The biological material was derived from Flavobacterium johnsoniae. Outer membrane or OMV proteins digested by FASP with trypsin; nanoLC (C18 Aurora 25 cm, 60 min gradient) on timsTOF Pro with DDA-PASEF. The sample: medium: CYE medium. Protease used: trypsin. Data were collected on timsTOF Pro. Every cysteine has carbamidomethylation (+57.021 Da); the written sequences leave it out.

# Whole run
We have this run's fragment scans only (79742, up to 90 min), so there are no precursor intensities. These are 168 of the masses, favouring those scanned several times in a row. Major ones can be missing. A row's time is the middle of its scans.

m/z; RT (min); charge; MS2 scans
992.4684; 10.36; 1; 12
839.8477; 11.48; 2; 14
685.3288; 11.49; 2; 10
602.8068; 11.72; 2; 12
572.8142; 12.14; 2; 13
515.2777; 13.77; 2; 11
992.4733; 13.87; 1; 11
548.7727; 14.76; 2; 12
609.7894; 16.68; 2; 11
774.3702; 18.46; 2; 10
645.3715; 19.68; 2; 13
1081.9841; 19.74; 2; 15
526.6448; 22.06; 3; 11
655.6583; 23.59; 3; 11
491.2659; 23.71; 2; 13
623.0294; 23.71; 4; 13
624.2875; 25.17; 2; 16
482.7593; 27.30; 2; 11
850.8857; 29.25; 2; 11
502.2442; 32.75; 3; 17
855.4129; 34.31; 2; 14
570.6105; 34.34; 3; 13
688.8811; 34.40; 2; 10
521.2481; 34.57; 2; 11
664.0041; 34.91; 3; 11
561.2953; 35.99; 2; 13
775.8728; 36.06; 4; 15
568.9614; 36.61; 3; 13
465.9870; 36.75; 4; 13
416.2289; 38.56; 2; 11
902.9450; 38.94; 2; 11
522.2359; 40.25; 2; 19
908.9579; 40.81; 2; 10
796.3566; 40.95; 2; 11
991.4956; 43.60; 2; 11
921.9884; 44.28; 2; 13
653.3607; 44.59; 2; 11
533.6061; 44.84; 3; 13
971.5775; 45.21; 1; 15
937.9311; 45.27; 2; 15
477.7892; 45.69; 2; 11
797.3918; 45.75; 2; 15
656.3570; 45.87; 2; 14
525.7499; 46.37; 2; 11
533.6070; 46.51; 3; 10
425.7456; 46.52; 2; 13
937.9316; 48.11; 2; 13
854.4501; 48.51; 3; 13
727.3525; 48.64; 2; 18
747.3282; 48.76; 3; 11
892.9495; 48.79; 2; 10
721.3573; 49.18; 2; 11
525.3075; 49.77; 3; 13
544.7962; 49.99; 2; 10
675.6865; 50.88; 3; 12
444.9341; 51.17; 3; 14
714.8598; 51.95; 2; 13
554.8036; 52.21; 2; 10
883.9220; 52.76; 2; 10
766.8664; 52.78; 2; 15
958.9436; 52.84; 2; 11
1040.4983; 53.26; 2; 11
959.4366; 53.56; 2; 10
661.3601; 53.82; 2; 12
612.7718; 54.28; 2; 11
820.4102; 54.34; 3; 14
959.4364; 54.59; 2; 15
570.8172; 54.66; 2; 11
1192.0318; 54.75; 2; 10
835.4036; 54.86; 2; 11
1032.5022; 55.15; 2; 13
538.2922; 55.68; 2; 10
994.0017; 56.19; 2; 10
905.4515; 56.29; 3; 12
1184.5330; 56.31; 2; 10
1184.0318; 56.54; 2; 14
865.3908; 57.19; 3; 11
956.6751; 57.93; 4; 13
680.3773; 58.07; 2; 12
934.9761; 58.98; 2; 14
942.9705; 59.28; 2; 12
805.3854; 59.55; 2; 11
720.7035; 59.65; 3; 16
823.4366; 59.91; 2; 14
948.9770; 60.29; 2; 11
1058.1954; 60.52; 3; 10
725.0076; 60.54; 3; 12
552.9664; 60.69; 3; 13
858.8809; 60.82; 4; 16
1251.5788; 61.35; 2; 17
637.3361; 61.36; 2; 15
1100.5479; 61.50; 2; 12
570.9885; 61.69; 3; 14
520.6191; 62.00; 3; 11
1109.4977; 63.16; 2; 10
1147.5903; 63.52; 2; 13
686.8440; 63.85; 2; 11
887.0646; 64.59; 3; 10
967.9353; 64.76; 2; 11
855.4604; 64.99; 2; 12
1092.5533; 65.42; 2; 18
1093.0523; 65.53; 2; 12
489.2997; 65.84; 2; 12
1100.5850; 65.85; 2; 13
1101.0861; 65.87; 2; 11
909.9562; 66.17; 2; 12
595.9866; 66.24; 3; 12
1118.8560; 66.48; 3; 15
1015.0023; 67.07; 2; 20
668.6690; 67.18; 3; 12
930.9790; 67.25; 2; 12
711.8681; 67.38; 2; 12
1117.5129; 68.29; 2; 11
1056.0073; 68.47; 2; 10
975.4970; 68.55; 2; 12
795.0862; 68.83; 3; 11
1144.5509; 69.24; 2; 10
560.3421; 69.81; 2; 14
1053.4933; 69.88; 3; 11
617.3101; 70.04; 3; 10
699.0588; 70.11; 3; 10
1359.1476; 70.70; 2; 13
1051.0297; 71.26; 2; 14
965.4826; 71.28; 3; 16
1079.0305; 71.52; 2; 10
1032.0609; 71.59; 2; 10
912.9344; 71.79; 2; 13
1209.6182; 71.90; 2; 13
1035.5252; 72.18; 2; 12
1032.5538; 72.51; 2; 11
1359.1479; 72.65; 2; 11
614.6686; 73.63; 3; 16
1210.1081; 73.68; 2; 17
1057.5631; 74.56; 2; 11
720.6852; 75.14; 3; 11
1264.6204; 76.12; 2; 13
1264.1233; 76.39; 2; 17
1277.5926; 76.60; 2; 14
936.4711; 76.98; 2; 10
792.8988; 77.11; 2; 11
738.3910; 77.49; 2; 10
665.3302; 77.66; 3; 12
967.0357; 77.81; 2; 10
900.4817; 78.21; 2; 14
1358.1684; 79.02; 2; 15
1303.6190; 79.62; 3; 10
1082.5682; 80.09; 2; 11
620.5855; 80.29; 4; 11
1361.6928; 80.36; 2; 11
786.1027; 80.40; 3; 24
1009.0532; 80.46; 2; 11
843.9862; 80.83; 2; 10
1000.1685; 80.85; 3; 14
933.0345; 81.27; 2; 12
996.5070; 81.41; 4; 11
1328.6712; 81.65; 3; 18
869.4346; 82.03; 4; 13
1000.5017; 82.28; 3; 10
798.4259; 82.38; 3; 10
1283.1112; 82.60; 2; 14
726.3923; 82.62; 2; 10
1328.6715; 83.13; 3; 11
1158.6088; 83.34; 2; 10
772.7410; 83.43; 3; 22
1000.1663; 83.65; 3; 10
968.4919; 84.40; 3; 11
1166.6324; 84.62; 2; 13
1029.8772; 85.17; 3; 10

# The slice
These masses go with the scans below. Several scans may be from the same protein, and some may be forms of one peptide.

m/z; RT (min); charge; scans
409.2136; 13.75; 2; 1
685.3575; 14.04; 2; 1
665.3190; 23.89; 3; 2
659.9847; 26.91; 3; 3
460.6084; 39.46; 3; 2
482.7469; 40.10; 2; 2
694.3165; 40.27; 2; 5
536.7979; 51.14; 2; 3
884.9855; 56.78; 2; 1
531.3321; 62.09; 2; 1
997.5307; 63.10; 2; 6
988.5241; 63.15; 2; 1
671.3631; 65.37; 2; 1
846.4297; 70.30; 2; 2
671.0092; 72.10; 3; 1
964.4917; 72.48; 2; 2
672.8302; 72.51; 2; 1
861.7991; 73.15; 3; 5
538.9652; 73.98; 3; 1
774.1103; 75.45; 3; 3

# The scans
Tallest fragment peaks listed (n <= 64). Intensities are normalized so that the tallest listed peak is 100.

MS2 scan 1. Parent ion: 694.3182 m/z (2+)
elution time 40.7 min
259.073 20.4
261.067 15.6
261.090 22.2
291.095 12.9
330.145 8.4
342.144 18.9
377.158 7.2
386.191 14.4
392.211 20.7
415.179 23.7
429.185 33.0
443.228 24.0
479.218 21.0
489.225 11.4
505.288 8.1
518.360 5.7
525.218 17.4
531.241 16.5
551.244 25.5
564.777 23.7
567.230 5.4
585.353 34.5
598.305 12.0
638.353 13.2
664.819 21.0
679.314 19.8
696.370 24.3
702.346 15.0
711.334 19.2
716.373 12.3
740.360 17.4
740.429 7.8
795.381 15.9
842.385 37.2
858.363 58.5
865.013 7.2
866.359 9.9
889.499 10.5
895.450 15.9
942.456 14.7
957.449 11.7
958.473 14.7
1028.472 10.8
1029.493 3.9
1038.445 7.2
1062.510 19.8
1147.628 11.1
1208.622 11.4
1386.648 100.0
Annotation: y6 = 711.334, y7 +M(ox) = 858.363, y8 +V = 957.449, y8 2+ = 479.218, y9 +A = 1028.472, b2 +EM = 261.090, b3-H2O = 342.144
Proposed sequence: EMVAVM(ox)SNEYAK
Chance of being right: 90%
Protein: Kdo domain containing protein (SAMN05444388_105263, A0A1M5P7I4)

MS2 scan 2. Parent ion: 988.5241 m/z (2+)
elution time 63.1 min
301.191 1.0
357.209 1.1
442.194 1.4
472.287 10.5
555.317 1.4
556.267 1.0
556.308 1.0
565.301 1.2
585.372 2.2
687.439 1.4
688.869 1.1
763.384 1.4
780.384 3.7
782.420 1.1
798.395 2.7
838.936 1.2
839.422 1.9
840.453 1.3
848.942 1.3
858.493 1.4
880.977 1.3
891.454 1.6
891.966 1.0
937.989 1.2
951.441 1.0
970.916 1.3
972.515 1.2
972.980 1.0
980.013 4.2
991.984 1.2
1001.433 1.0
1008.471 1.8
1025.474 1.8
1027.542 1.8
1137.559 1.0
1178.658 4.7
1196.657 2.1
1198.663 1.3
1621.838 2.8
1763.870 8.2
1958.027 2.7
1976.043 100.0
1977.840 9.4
Annotation: y4 = 472.287, y5 +L = 585.372, y11 = 1178.658, y16 2+ = 838.936, y17 +S = 1763.870, b4 = 357.209, b8 = 798.395, y8-NH3 = 840.453, y13-NH3 2+ = 688.869, b6-H2O = 565.301, b8-H2O = 780.384, p-NH3 2+ = 980.013, p = 1976.043, internal PESQ = 442.194
Proposed sequence: LVSGPESQPE(-h2o)IGNTLPLSR
Chance of being right: 15%
Could also be: LVSGPESQPEIGNT(-h2o)LPLSR [15%]
The doubt is over which residue is modified.
Protein: Large ribosomal subunit protein uL2 (rplB, A5FMZ7), if the peptide is right

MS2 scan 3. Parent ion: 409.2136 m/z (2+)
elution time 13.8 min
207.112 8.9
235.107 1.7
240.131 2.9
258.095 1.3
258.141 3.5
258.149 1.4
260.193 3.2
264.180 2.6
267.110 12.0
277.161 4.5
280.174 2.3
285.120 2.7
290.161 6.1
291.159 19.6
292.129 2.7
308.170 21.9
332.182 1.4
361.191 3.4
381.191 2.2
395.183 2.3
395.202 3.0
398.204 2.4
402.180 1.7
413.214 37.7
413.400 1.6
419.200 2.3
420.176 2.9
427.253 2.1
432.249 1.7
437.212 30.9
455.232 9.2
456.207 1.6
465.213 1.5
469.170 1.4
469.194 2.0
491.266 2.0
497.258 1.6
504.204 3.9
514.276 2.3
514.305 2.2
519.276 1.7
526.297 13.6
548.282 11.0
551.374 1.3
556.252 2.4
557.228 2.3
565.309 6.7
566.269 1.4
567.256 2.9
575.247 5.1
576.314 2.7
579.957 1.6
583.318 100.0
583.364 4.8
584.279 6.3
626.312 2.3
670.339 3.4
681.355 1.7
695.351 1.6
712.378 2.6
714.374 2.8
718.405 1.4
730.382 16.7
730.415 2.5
Annotation: y3 +HEK = 413.214, y4 +L = 526.297, y5 +G = 583.318, y6 +F = 730.382, b2 +SF = 235.107, b3 +G = 292.129, y3-H2O = 395.202, y5-H2O = 565.309, y6-H2O = 712.378, a2 = 207.112, internal HE = 267.110, internal GLH = 308.170, internal GLHE = 437.212
Proposed sequence: SFGLHEK
Chance of being right: 90%
Protein: Kdo domain containing protein (SAMN05444388_105263, A0A1M5P7I4)

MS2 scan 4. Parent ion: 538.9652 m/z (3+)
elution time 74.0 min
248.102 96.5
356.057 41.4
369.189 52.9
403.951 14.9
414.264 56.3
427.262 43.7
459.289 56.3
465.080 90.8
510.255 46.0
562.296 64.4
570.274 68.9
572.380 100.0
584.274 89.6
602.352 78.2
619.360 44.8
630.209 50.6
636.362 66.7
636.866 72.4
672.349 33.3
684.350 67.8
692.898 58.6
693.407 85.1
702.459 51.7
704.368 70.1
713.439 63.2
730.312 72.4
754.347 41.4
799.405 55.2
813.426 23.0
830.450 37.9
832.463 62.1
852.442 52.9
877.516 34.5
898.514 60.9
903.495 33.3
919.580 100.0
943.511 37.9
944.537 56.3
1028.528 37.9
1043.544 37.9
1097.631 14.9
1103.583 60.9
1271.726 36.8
Annotation: y5 = 459.289, y6 +I = 572.380, y8 +EE = 830.450, y12 = 1271.726, y12 2+ = 636.362, y13 2+ +I = 692.898, b6 = 672.349, b9 +LEE = 1043.544, y8-NH3 = 813.426, y12 2+ isotope = 636.866
Proposed sequence: TEIAKELEEIGALAK
Chance of being right: 90%
Protein: Valine--tRNA ligase (valS, A5FHM0)

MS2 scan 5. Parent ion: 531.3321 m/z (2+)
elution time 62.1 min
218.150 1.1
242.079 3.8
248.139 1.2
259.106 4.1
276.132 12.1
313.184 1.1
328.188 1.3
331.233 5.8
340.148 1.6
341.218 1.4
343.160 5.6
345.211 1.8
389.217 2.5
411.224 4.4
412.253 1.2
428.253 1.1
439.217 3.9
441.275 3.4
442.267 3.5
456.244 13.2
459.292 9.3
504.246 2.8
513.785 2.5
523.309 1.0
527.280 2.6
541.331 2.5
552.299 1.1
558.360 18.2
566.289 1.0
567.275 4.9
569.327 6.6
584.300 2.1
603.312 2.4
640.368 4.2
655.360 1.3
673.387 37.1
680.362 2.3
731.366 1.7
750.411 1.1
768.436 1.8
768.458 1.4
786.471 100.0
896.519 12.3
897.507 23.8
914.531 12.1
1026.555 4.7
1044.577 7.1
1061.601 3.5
Annotation: none
Proposed sequence: unidentified
Several fragments fit a peptide of similar m/z: FQLDVQIAK, charge 2, m/z 531.30; its peaks: y2 = 218.150, b2 = 276.132, y3 = 331.233, b3 = 389.217, y4 = 459.292, b4 = 504.246, y5 = 558.360, b5 = 603.312, y6 = 673.387, y7 = 786.471, y8 = 914.531

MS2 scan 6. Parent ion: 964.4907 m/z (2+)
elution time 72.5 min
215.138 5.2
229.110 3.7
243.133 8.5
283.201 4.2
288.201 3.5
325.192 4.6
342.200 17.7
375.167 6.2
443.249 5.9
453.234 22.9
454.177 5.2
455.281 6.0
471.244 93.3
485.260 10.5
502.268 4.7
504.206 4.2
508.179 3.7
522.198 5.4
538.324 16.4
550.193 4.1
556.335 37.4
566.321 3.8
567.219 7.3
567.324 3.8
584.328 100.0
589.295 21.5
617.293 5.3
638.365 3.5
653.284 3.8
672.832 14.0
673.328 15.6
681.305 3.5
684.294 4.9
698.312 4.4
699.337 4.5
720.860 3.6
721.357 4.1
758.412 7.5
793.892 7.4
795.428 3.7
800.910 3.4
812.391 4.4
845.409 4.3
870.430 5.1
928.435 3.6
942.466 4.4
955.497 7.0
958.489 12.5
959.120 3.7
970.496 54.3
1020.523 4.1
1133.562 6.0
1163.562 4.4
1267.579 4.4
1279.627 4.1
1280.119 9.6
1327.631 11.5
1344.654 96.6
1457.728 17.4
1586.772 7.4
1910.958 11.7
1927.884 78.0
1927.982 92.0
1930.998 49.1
Annotation: y2 +LR = 288.201, y6 = 758.412, y8 +PD = 970.496, y9 +Y = 1133.562, y11 +PN = 1344.654, y11 2+ = 672.832, y12 +I = 1457.728, y13 +E = 1586.772, y13 2+ = 793.892, b2 +EL = 243.133, b3 +V = 342.200, b4 +E = 471.244, b5 +I = 584.328, b7 +PN = 795.428, b8 +Y = 958.489, y11-NH3 = 1327.631, y12-NH3 2+ = 720.860, b4-H2O = 453.234, b5-H2O = 566.321, b11-NH3 = 1267.579, a2 = 215.138, a4 = 443.249, a5 = 556.335, p-H2O 2+ = 955.497, p = 1927.982, internal PNY = 375.167, y11 2+ isotope = 673.328, y12-NH3 2+ isotope = 721.357
Proposed sequence: ELVEIPNYPDNENILR
Chance of being right: 99%
Protein: Kdo domain containing protein (SAMN05444388_105263, A0A1M5P7I4)

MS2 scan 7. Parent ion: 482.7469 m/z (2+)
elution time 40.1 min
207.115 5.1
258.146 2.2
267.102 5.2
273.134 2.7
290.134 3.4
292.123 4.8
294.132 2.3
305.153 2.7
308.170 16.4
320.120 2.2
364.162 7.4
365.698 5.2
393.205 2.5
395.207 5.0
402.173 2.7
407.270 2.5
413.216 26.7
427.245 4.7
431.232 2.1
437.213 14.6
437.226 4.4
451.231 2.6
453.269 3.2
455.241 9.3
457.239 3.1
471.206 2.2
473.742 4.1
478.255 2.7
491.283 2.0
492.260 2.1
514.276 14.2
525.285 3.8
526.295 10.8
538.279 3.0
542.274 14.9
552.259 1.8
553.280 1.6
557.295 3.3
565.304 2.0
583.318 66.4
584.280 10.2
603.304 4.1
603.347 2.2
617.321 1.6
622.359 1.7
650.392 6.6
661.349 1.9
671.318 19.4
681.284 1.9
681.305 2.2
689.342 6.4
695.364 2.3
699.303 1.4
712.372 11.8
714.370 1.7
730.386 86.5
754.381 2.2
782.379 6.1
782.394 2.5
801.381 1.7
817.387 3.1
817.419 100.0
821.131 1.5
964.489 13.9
Relative to scan 3, this peptide measures about 147.07 Da heavier. The peaks in common include scan 3's y3, y4, y5 and y6.
Annotation: y3 +HEK = 413.216, y4 +L = 526.295, y5 +G = 583.318, y6 +F = 730.386, y6 2+ = 365.698, y7 +S = 817.419, b6 = 689.342, y2-H2O = 258.146, y3-H2O = 395.207, y5-H2O = 565.304, y6-H2O = 712.372, b3-H2O = 364.162, a2 = 207.115, a6 = 661.349, p-H2O 2+ = 473.742, p = 964.489, internal GLH = 308.170, internal GLHE = 437.213, internal FGLH = 455.241
Proposed sequence: FSFGLHEK
Chance of being right: 99%
Protein: Kdo domain containing protein (SAMN05444388_105263, A0A1M5P7I4)

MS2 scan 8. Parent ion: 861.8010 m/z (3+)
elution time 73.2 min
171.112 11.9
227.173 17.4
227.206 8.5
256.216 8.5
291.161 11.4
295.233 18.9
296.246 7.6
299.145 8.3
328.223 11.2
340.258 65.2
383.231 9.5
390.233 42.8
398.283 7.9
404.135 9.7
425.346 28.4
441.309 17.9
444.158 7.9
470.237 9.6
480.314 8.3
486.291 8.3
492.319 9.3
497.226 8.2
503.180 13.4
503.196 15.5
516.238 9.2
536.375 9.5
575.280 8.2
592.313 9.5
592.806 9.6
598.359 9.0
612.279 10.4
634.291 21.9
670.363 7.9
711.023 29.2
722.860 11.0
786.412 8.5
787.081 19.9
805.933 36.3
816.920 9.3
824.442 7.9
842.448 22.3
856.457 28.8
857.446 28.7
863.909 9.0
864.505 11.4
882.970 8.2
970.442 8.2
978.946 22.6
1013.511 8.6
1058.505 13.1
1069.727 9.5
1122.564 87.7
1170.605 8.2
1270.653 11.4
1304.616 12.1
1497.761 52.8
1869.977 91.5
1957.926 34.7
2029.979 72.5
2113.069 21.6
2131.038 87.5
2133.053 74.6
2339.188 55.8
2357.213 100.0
Annotation: y3 +SGK = 291.161, y4 +V = 390.233, y11 2+ = 592.313, y12 +S = 1270.653, y15 +GAV = 1497.761, y16 2+ +I = 805.933, y17 2+ +T = 856.457, y19 +SA = 1869.977, y20 +C = 2029.979, y21 +T = 2131.038, y22 2+ +L = 1122.564, y23 +L = 2357.213, y23 3+ = 786.412, b2 +LI = 227.173, b3 +L = 340.258, y18-H2O 2+ = 882.970, y21-H2O = 2113.069, y23-H2O = 2339.188, y23-NH3 2+ = 1170.605, b5-H2O = 536.375, internal IG = 171.112, internal LLT = 328.223, internal ILLT = 441.309
Proposed sequence: LILLTCSATIGAVSNSDHQLVVSGK
Chance of being right: 99%
Protein: Large ribosomal subunit protein uL2 (rplB, A5FMZ7)

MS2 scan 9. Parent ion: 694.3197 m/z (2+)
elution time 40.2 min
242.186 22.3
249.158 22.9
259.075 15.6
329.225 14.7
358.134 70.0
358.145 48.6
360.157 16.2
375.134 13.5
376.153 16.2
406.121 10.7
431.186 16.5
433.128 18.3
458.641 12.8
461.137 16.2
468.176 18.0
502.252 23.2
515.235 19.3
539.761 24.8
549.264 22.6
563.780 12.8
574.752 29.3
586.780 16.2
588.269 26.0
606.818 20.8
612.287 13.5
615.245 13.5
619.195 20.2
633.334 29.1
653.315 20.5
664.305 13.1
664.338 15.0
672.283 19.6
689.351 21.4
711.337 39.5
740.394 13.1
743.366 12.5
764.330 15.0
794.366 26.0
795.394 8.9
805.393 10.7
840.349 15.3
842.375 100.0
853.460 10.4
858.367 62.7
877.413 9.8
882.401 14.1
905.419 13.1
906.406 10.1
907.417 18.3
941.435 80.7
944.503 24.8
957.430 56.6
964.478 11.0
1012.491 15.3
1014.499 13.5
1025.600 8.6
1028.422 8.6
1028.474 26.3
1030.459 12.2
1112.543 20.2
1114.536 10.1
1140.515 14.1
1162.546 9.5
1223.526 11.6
Annotation: y6 = 711.337, y7 +M = 842.375, y8 +V = 941.435, y9 +A = 1012.491, b3 +EM(ox)V = 376.153, b7 = 764.330, b2-H2O = 259.075, b3-H2O = 358.145, b11-H2O = 1223.526
Proposed sequence: EM(ox)VAVMSNEYAK
Chance of being right: 85%
Protein: Kdo domain containing protein (SAMN05444388_105263, A0A1M5P7I4)

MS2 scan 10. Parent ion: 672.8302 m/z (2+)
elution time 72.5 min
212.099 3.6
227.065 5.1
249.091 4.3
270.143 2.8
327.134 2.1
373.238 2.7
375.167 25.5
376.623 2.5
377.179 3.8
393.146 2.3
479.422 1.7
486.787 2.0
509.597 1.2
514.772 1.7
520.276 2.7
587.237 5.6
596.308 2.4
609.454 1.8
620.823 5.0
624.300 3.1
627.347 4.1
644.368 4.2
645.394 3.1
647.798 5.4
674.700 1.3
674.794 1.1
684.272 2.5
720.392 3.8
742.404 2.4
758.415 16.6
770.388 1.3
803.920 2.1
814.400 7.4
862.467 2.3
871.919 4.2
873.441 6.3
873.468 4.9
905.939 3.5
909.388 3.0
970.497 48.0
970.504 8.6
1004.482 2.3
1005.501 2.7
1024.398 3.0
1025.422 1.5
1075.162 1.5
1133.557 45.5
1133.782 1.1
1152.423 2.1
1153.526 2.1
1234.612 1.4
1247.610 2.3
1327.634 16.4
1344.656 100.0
Compared with scan 6, this peptide measures about 583.32 Da lighter. Shared peaks include that scan's y6, y8 and y9. Moved by the same mass: scan 6's b8 to 375.167 (b3 here).
Annotation: y5 = 644.368, y6 +N = 758.415, y7 +D = 873.441, y8 +P = 970.497, y9 +Y = 1133.557, y10 +N = 1247.610, y10 2+ = 624.300, b2 +PN = 212.099, b3 +Y = 375.167, b5 +PD = 587.237, y5-NH3 = 627.347, b6-NH3 = 684.272, b10-NH3 = 1153.526, p = 1344.656
Proposed sequence: PNYPDNENILR
Chance of being right: 99%
Protein: Kdo domain containing protein (SAMN05444388_105263, A0A1M5P7I4)

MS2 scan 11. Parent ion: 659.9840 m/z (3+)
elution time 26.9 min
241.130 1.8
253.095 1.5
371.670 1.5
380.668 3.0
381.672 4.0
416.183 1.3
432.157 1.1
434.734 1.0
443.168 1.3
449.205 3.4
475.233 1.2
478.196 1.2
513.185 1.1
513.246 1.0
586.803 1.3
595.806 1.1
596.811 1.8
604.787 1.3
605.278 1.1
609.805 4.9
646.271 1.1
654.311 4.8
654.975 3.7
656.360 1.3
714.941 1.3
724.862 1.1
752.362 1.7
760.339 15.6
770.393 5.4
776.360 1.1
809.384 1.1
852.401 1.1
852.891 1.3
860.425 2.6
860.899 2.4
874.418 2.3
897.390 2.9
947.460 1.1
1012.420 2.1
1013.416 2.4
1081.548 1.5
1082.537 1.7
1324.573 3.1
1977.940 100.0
Annotation: y5 = 475.233, y8 +PMG = 760.339, y8 2+ = 380.668, y9 +H = 897.390, y9 2+ = 449.205, y10 +D = 1012.420, y12 2+ +PV = 604.787, y17 2+ = 860.899, b6 = 656.360, b7 +N = 770.393, b10 +PVD = 1081.548, b11 2+ +H = 609.805, b14 2+ +PMG = 752.362, b16 2+ +GG = 809.384, y7-NH3 = 646.271, y8-H2O 2+ = 371.670, y17-NH3 2+ = 852.401, b2-NH3 = 241.130, p-NH3 3+ = 654.311, p = 1977.940, internal PVAMN = 513.246, y10 isotope = 1013.416
Proposed sequence: TRPVAMNPVDHPMGGGEGR
Chance of being right: 90%
Protein: Large ribosomal subunit protein uL2 (rplB, A5FMZ7)

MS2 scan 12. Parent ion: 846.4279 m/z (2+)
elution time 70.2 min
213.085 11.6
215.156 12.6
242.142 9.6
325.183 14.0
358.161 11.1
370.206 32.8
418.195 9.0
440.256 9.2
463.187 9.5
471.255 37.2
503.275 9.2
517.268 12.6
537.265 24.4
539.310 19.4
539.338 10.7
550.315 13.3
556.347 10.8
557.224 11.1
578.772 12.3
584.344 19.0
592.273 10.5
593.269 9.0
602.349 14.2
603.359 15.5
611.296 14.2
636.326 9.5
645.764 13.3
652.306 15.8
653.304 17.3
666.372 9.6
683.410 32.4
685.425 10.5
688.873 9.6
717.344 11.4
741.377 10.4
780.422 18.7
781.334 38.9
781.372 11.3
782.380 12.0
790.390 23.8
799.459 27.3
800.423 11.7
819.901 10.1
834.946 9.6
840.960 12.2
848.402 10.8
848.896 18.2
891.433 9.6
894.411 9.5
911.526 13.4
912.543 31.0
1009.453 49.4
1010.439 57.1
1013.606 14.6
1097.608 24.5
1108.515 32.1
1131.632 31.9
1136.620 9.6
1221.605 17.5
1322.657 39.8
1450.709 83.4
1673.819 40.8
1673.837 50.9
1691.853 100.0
Annotation: y4 = 537.265, y5 +D = 652.306, y6 +E = 781.334, y7 +I = 894.411, y8 +D = 1009.453, y9 +V = 1108.515, y10 +L = 1221.605, y10 2+ = 611.296, y11 +T = 1322.657, y12 +Q = 1450.709, b3 +LQQ = 370.206, b4 +T = 471.255, b5 +L = 584.344, b6 +V = 683.410, b8 +DI = 911.526, y11-NH3 2+ = 653.304, y12-NH3 2+ = 717.344, y13-NH3 2+ = 781.372, b6-NH3 = 666.372, b7-H2O = 780.422, a5 = 556.347, p = 1691.853, internal DIE = 358.161
Proposed sequence: LQQTLVDIEDNFEK
Chance of being right: 99%
Protein: Valine--tRNA ligase (valS, A5FHM0)

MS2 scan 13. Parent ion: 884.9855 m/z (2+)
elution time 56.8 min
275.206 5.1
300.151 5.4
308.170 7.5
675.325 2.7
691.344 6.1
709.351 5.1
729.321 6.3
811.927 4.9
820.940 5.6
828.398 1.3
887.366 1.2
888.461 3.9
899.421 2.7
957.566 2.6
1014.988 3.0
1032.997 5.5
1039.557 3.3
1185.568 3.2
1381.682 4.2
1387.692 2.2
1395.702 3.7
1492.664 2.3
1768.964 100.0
Annotation: y2 +KK = 275.206, y9 = 957.566, b3 +GIE = 300.151, b6 +FLD = 675.325, b8 +HS = 899.421, b13 = 1381.682, b13 2+ = 691.344, b15 2+ +IK = 811.927
Proposed sequence: GIEFLDHSPGNTLIKK
Chance of being right: 90%
Protein: Kdo domain containing protein (SAMN05444388_105263, A0A1M5P7I4)

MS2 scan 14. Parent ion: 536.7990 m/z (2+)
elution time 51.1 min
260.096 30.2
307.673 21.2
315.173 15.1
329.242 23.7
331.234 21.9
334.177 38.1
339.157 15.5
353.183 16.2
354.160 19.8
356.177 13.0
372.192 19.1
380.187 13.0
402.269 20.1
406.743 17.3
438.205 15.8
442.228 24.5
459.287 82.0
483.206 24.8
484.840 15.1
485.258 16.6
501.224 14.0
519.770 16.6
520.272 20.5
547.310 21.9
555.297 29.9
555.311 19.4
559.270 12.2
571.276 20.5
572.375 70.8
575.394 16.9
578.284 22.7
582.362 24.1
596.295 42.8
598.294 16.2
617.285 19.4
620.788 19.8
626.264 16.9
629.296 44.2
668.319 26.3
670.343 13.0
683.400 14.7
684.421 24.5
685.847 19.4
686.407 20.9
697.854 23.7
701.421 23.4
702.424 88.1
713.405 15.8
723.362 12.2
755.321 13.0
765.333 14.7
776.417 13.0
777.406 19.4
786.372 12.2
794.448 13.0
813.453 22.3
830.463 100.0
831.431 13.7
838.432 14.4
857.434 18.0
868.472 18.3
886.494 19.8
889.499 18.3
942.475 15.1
Against scan 4, this peptide measures about 542.29 Da lighter. The peaks in common include that scan's y5, y6 and y8.
Annotation: y3 +LAK = 331.234, y4 +A = 402.269, y5 +G = 459.287, y6 +I = 572.375, y7 +E = 701.421, y8 +E = 830.463, b4 = 501.224, y7-H2O = 683.400, b3-H2O = 354.160, b4-H2O = 483.206, b5-H2O = 596.295, internal LEEI = 485.258
Proposed sequence: ELEEIGALAK
Chance of being right: 99%
Protein: Valine--tRNA ligase (valS, A5FHM0)

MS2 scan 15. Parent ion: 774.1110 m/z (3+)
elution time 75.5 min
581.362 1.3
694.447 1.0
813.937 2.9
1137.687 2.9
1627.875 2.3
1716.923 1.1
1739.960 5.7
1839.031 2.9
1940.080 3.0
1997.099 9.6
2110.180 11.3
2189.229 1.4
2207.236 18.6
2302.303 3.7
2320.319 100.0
Annotation: y11 = 1137.687, y15 2+ = 813.937, y16 +I = 1739.960, y17 +V = 1839.031, y18 +T = 1940.080, y19 +G = 1997.099, y20 +L = 2110.180, y21 +P = 2207.236, b6 = 581.362, b7 +I = 694.447, y21-H2O = 2189.229, p = 2320.319
Proposed sequence: IPLGTVISCIELRPGQGAVIAR
Chance of being right: 90%
Protein: Large ribosomal subunit protein uL2 (rplB, A5FMZ7)

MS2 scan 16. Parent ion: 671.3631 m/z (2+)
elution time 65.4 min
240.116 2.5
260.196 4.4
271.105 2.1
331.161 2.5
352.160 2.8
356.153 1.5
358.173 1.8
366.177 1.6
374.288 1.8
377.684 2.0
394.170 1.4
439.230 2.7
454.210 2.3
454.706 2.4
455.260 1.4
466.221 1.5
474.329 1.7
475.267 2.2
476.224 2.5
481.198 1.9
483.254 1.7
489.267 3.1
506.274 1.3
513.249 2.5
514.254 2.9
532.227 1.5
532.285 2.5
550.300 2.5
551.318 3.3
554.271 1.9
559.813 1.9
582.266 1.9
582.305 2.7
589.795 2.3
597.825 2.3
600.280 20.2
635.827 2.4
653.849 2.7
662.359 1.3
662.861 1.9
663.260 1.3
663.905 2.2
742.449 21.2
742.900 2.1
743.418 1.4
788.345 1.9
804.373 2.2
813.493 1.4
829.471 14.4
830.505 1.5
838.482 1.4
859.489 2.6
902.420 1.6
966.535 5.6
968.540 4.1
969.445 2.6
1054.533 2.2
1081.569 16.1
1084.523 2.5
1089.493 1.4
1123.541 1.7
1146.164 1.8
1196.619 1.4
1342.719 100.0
Annotation: y2 +IK = 260.196, y4 +TL = 474.329, y7 +PGN = 742.449, y8 +S = 829.471, y9 +H = 966.535, y10 +D = 1081.569, y11 2+ +L = 597.825, b4 = 513.249, b5 +S = 600.280, b7 2+ +PG = 377.684, b9 +NT = 969.445, y9-NH3 2+ = 475.267, y10-H2O 2+ = 532.285, b3-H2O = 358.173, b5-H2O = 582.266, b9-H2O 2+ = 476.224, b11-NH3 2+ = 589.795, p-H2O 2+ = 662.359, p-NH3 2+ = 662.861, internal LDH = 366.177, internal PGNTL = 483.254
Proposed sequence: FLDHSPGNTLIK
Chance of being right: 99%
Protein: Kdo domain containing protein (SAMN05444388_105263, A0A1M5P7I4)

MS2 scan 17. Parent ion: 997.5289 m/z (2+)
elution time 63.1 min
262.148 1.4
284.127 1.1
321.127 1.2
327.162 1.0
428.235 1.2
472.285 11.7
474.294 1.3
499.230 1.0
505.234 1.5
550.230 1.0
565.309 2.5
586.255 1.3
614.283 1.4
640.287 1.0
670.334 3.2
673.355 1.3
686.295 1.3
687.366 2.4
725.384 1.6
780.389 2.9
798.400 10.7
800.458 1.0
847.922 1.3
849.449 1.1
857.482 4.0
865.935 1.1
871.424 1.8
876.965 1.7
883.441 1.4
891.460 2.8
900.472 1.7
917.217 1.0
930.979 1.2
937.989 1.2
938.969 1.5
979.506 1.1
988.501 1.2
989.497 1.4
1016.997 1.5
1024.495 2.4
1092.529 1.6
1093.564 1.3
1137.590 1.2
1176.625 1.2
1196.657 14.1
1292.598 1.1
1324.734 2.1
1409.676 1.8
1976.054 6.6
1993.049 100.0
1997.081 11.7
Annotation: y2 +SR = 262.148, y4 +PL = 472.285, y7 +NTL = 800.458, y8 +G = 857.482, y11 +PEI = 1196.657, y12 +Q = 1324.734, y16 2+ = 847.922, y17 2+ +S = 891.460, b7 = 670.334, b8 +Q = 798.400, b10 +PE = 1024.495, b11 +I = 1137.590, b14 +GNT = 1409.676, b6-H2O = 565.309, b8-H2O = 780.389, p-H2O 2+ = 988.501
Proposed sequence: LVSGPESQPEIGNTLPLSR
Chance of being right: 99%
Protein: Large ribosomal subunit protein uL2 (rplB, A5FMZ7)

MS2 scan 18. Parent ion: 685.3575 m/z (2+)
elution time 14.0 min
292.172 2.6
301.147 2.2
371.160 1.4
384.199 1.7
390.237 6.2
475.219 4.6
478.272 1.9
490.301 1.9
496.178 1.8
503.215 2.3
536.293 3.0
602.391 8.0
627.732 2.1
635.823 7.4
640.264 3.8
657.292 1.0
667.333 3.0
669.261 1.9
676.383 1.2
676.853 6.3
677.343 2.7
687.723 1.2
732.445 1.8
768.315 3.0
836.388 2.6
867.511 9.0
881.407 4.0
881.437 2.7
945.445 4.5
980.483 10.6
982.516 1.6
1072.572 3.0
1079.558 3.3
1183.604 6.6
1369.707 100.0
Annotation: y4 = 390.237, y6 +LV = 602.391, y8 +HQ = 867.511, y9 +D = 982.516, y11 +NS = 1183.604, y12 2+ +S = 635.823, b3 +VSN = 301.147, b5 +SD = 503.215, b6 +H = 640.264, b7 +Q = 768.315, b8 +L = 881.407, b9 +V = 980.483, b10 +V = 1079.558, b4-NH3 = 371.160, p-NH3 2+ = 676.853, p = 1369.707
Proposed sequence: VSNSDHQLVVSGK
Chance of being right: 99%
Protein: Large ribosomal subunit protein uL2 (rplB, A5FMZ7)

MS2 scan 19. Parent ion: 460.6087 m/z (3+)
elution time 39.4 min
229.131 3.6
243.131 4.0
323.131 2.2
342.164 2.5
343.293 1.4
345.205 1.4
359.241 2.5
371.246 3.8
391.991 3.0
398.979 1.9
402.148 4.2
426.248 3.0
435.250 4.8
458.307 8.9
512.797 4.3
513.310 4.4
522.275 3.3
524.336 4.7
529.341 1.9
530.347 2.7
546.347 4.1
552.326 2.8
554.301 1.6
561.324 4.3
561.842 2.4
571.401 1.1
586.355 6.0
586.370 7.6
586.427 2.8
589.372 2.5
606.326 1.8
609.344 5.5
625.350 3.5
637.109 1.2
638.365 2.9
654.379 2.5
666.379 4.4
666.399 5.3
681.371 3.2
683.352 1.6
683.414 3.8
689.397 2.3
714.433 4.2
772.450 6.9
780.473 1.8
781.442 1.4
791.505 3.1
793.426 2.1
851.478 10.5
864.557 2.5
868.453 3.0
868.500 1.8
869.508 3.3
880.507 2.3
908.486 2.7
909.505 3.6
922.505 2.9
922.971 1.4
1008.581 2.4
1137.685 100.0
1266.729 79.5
Annotation: y3 +IAR = 359.241, y4 +V = 458.307, y5 +A = 529.341, y6 +G = 586.370, y7 +Q = 714.433, y9 +PG = 868.500, y10 2+ +R = 512.797, y11 +L = 1137.685, y12 +E = 1266.729, b2 +IE = 243.131, b6 = 666.399, b8 +QG = 851.478, b8 2+ = 426.248, b9 +A = 922.505, y2-NH3 = 229.131, y12-NH3 2+ = 625.350
Proposed sequence: IELRPGQGAVIAR
Chance of being right: 99%
Protein: Large ribosomal subunit protein uL2 (rplB, A5FMZ7)

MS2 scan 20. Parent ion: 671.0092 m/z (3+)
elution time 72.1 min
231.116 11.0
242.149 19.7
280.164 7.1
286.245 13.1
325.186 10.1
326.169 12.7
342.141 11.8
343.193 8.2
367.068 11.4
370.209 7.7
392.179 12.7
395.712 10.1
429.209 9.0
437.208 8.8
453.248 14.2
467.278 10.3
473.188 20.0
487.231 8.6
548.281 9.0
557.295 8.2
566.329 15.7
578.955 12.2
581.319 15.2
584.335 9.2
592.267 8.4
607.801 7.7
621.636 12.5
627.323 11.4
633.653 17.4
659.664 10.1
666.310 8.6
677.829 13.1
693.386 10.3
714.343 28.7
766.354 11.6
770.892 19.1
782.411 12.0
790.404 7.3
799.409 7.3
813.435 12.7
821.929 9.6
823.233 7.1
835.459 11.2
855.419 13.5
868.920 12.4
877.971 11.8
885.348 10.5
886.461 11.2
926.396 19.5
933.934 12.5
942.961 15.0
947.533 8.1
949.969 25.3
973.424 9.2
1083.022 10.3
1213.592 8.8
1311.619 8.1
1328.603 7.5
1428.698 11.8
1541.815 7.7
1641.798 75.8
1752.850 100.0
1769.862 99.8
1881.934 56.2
Compared with scan 12, this peptide measures about 319.16 Da heavier. Shared peaks include that scan's b3 and b5. Shifted by that mass, divided by the ion's charge: that scan's y7 to 1213.592 (y9 here), y8 to 1328.603 (y10 here), y10 2+ to 770.892 (y12 2+ here), y11 to 1641.798 (y13 here), y12 to 1769.862 (y14 here).
Annotation: y9 = 1213.592, y10 +D = 1328.603, y11 2+ +V = 714.343, y12 2+ +L = 770.892, y13 +T = 1641.798, y14 +Q = 1769.862, b2 +LQ = 242.149, b3 +Q = 370.209, b5 +TL = 584.335, y14-NH3 = 1752.850, b4-H2O = 453.248, b5-H2O = 566.329, internal DIED = 473.188
Proposed sequence: LQQTLVDIEDNFEKYR
Chance of being right: 90%
Protein: Valine--tRNA ligase (valS, A5FHM0)

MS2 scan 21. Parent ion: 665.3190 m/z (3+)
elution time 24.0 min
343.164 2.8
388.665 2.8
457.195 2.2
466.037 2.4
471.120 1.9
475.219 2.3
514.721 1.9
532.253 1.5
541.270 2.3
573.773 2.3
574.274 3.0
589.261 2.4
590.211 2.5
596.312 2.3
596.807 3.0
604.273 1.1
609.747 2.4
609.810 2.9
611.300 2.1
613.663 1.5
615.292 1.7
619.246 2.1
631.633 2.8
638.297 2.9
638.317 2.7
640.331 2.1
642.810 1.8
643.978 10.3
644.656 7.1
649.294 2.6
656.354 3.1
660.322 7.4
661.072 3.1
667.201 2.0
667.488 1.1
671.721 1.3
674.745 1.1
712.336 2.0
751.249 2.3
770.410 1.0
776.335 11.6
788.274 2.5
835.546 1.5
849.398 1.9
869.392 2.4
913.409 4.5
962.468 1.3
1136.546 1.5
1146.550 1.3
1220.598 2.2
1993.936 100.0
Against scan 11, the neutral mass is about 16.00 Da heavier. Shared peaks include scan 11's b6, b7 and b11 2+. Moved by the same mass, divided by the ion's charge: that scan's y8 to 776.335, y8 2+ to 388.665, y9 to 913.409.
Annotation: y5 = 475.219, y6 +G = 532.253, y8 +PM(ox) = 776.335, y8 2+ = 388.665, y9 +H = 913.409, y9 2+ = 457.195, y10 2+ +D = 514.721, y18 3+ = 631.633, b6 = 656.354, b7 +N = 770.410, b10 2+ +PVD = 541.270, b11 2+ +H = 609.810, y8-CH4SO = 712.336, y9-CH4SO = 849.398, y12-NH3 2+ = 604.273, p-CH4SO 3+ = 643.978, p = 1993.936
Proposed sequence: TRPVAMNPVDHPM(ox)GGGEGR
Chance of being right: 90%
Protein: Large ribosomal subunit protein uL2 (rplB, A5FMZ7)

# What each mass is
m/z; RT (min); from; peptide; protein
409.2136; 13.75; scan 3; SFGLHEK; Kdo domain containing protein (A0A1M5P7I4)
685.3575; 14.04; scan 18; VSNSDHQLVVSGK; rplB
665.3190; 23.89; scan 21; TRPVAMNPVDHPM(ox)GGGEGR; rplB
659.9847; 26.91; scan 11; TRPVAMNPVDHPMGGGEGR; rplB
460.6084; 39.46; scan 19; IELRPGQGAVIAR; rplB
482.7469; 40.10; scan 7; FSFGLHEK; Kdo domain containing protein (A0A1M5P7I4)
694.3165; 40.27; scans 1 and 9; EMVAVM(ox)SNEYAK; Kdo domain containing protein (A0A1M5P7I4)
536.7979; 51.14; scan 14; ELEEIGALAK; valS
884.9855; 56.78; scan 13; GIEFLDHSPGNTLIKK; Kdo domain containing protein (A0A1M5P7I4)
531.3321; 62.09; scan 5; not assigned; -
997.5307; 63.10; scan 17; LVSGPESQPEIGNTLPLSR; rplB
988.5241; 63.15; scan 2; LVSGPESQPE(-h2o)IGNTLPLSR (only a guess); rplB, if the peptide is right
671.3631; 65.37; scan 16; FLDHSPGNTLIK; Kdo domain containing protein (A0A1M5P7I4)
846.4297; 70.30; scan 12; LQQTLVDIEDNFEK; valS
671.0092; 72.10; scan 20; LQQTLVDIEDNFEKYR; valS
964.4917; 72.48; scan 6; ELVEIPNYPDNENILR; Kdo domain containing protein (A0A1M5P7I4)
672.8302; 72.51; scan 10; PNYPDNENILR; Kdo domain containing protein (A0A1M5P7I4)
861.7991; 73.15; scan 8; LILLTCSATIGAVSNSDHQLVVSGK; rplB
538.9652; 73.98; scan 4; TEIAKELEEIGALAK; valS
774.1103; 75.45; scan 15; IPLGTVISCIELRPGQGAVIAR; rplB

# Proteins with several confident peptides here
- Scans 1, 3, 6, 7, 9, 10, 13 and 16: 7 peptides of Kdo domain containing protein (SAMN05444388_105263, A0A1M5P7I4). These scans cover residues 122-137, 142-165 and 204-215 of its 255 residues.
- Scans 4, 12, 14 and 20: 4 peptides of Valine--tRNA ligase (valS, A5FHM0). These scans cover residues 318-332 and 622-637 of its 877 residues.
- Scans 8, 11, 15, 17, 18, 19 and 21: 6 peptides of Large ribosomal subunit protein uL2 (rplB, A5FMZ7). These scans cover residues 116-156, 183-207 and 220-238 of its 274 residues. Scan 2 may belong here too.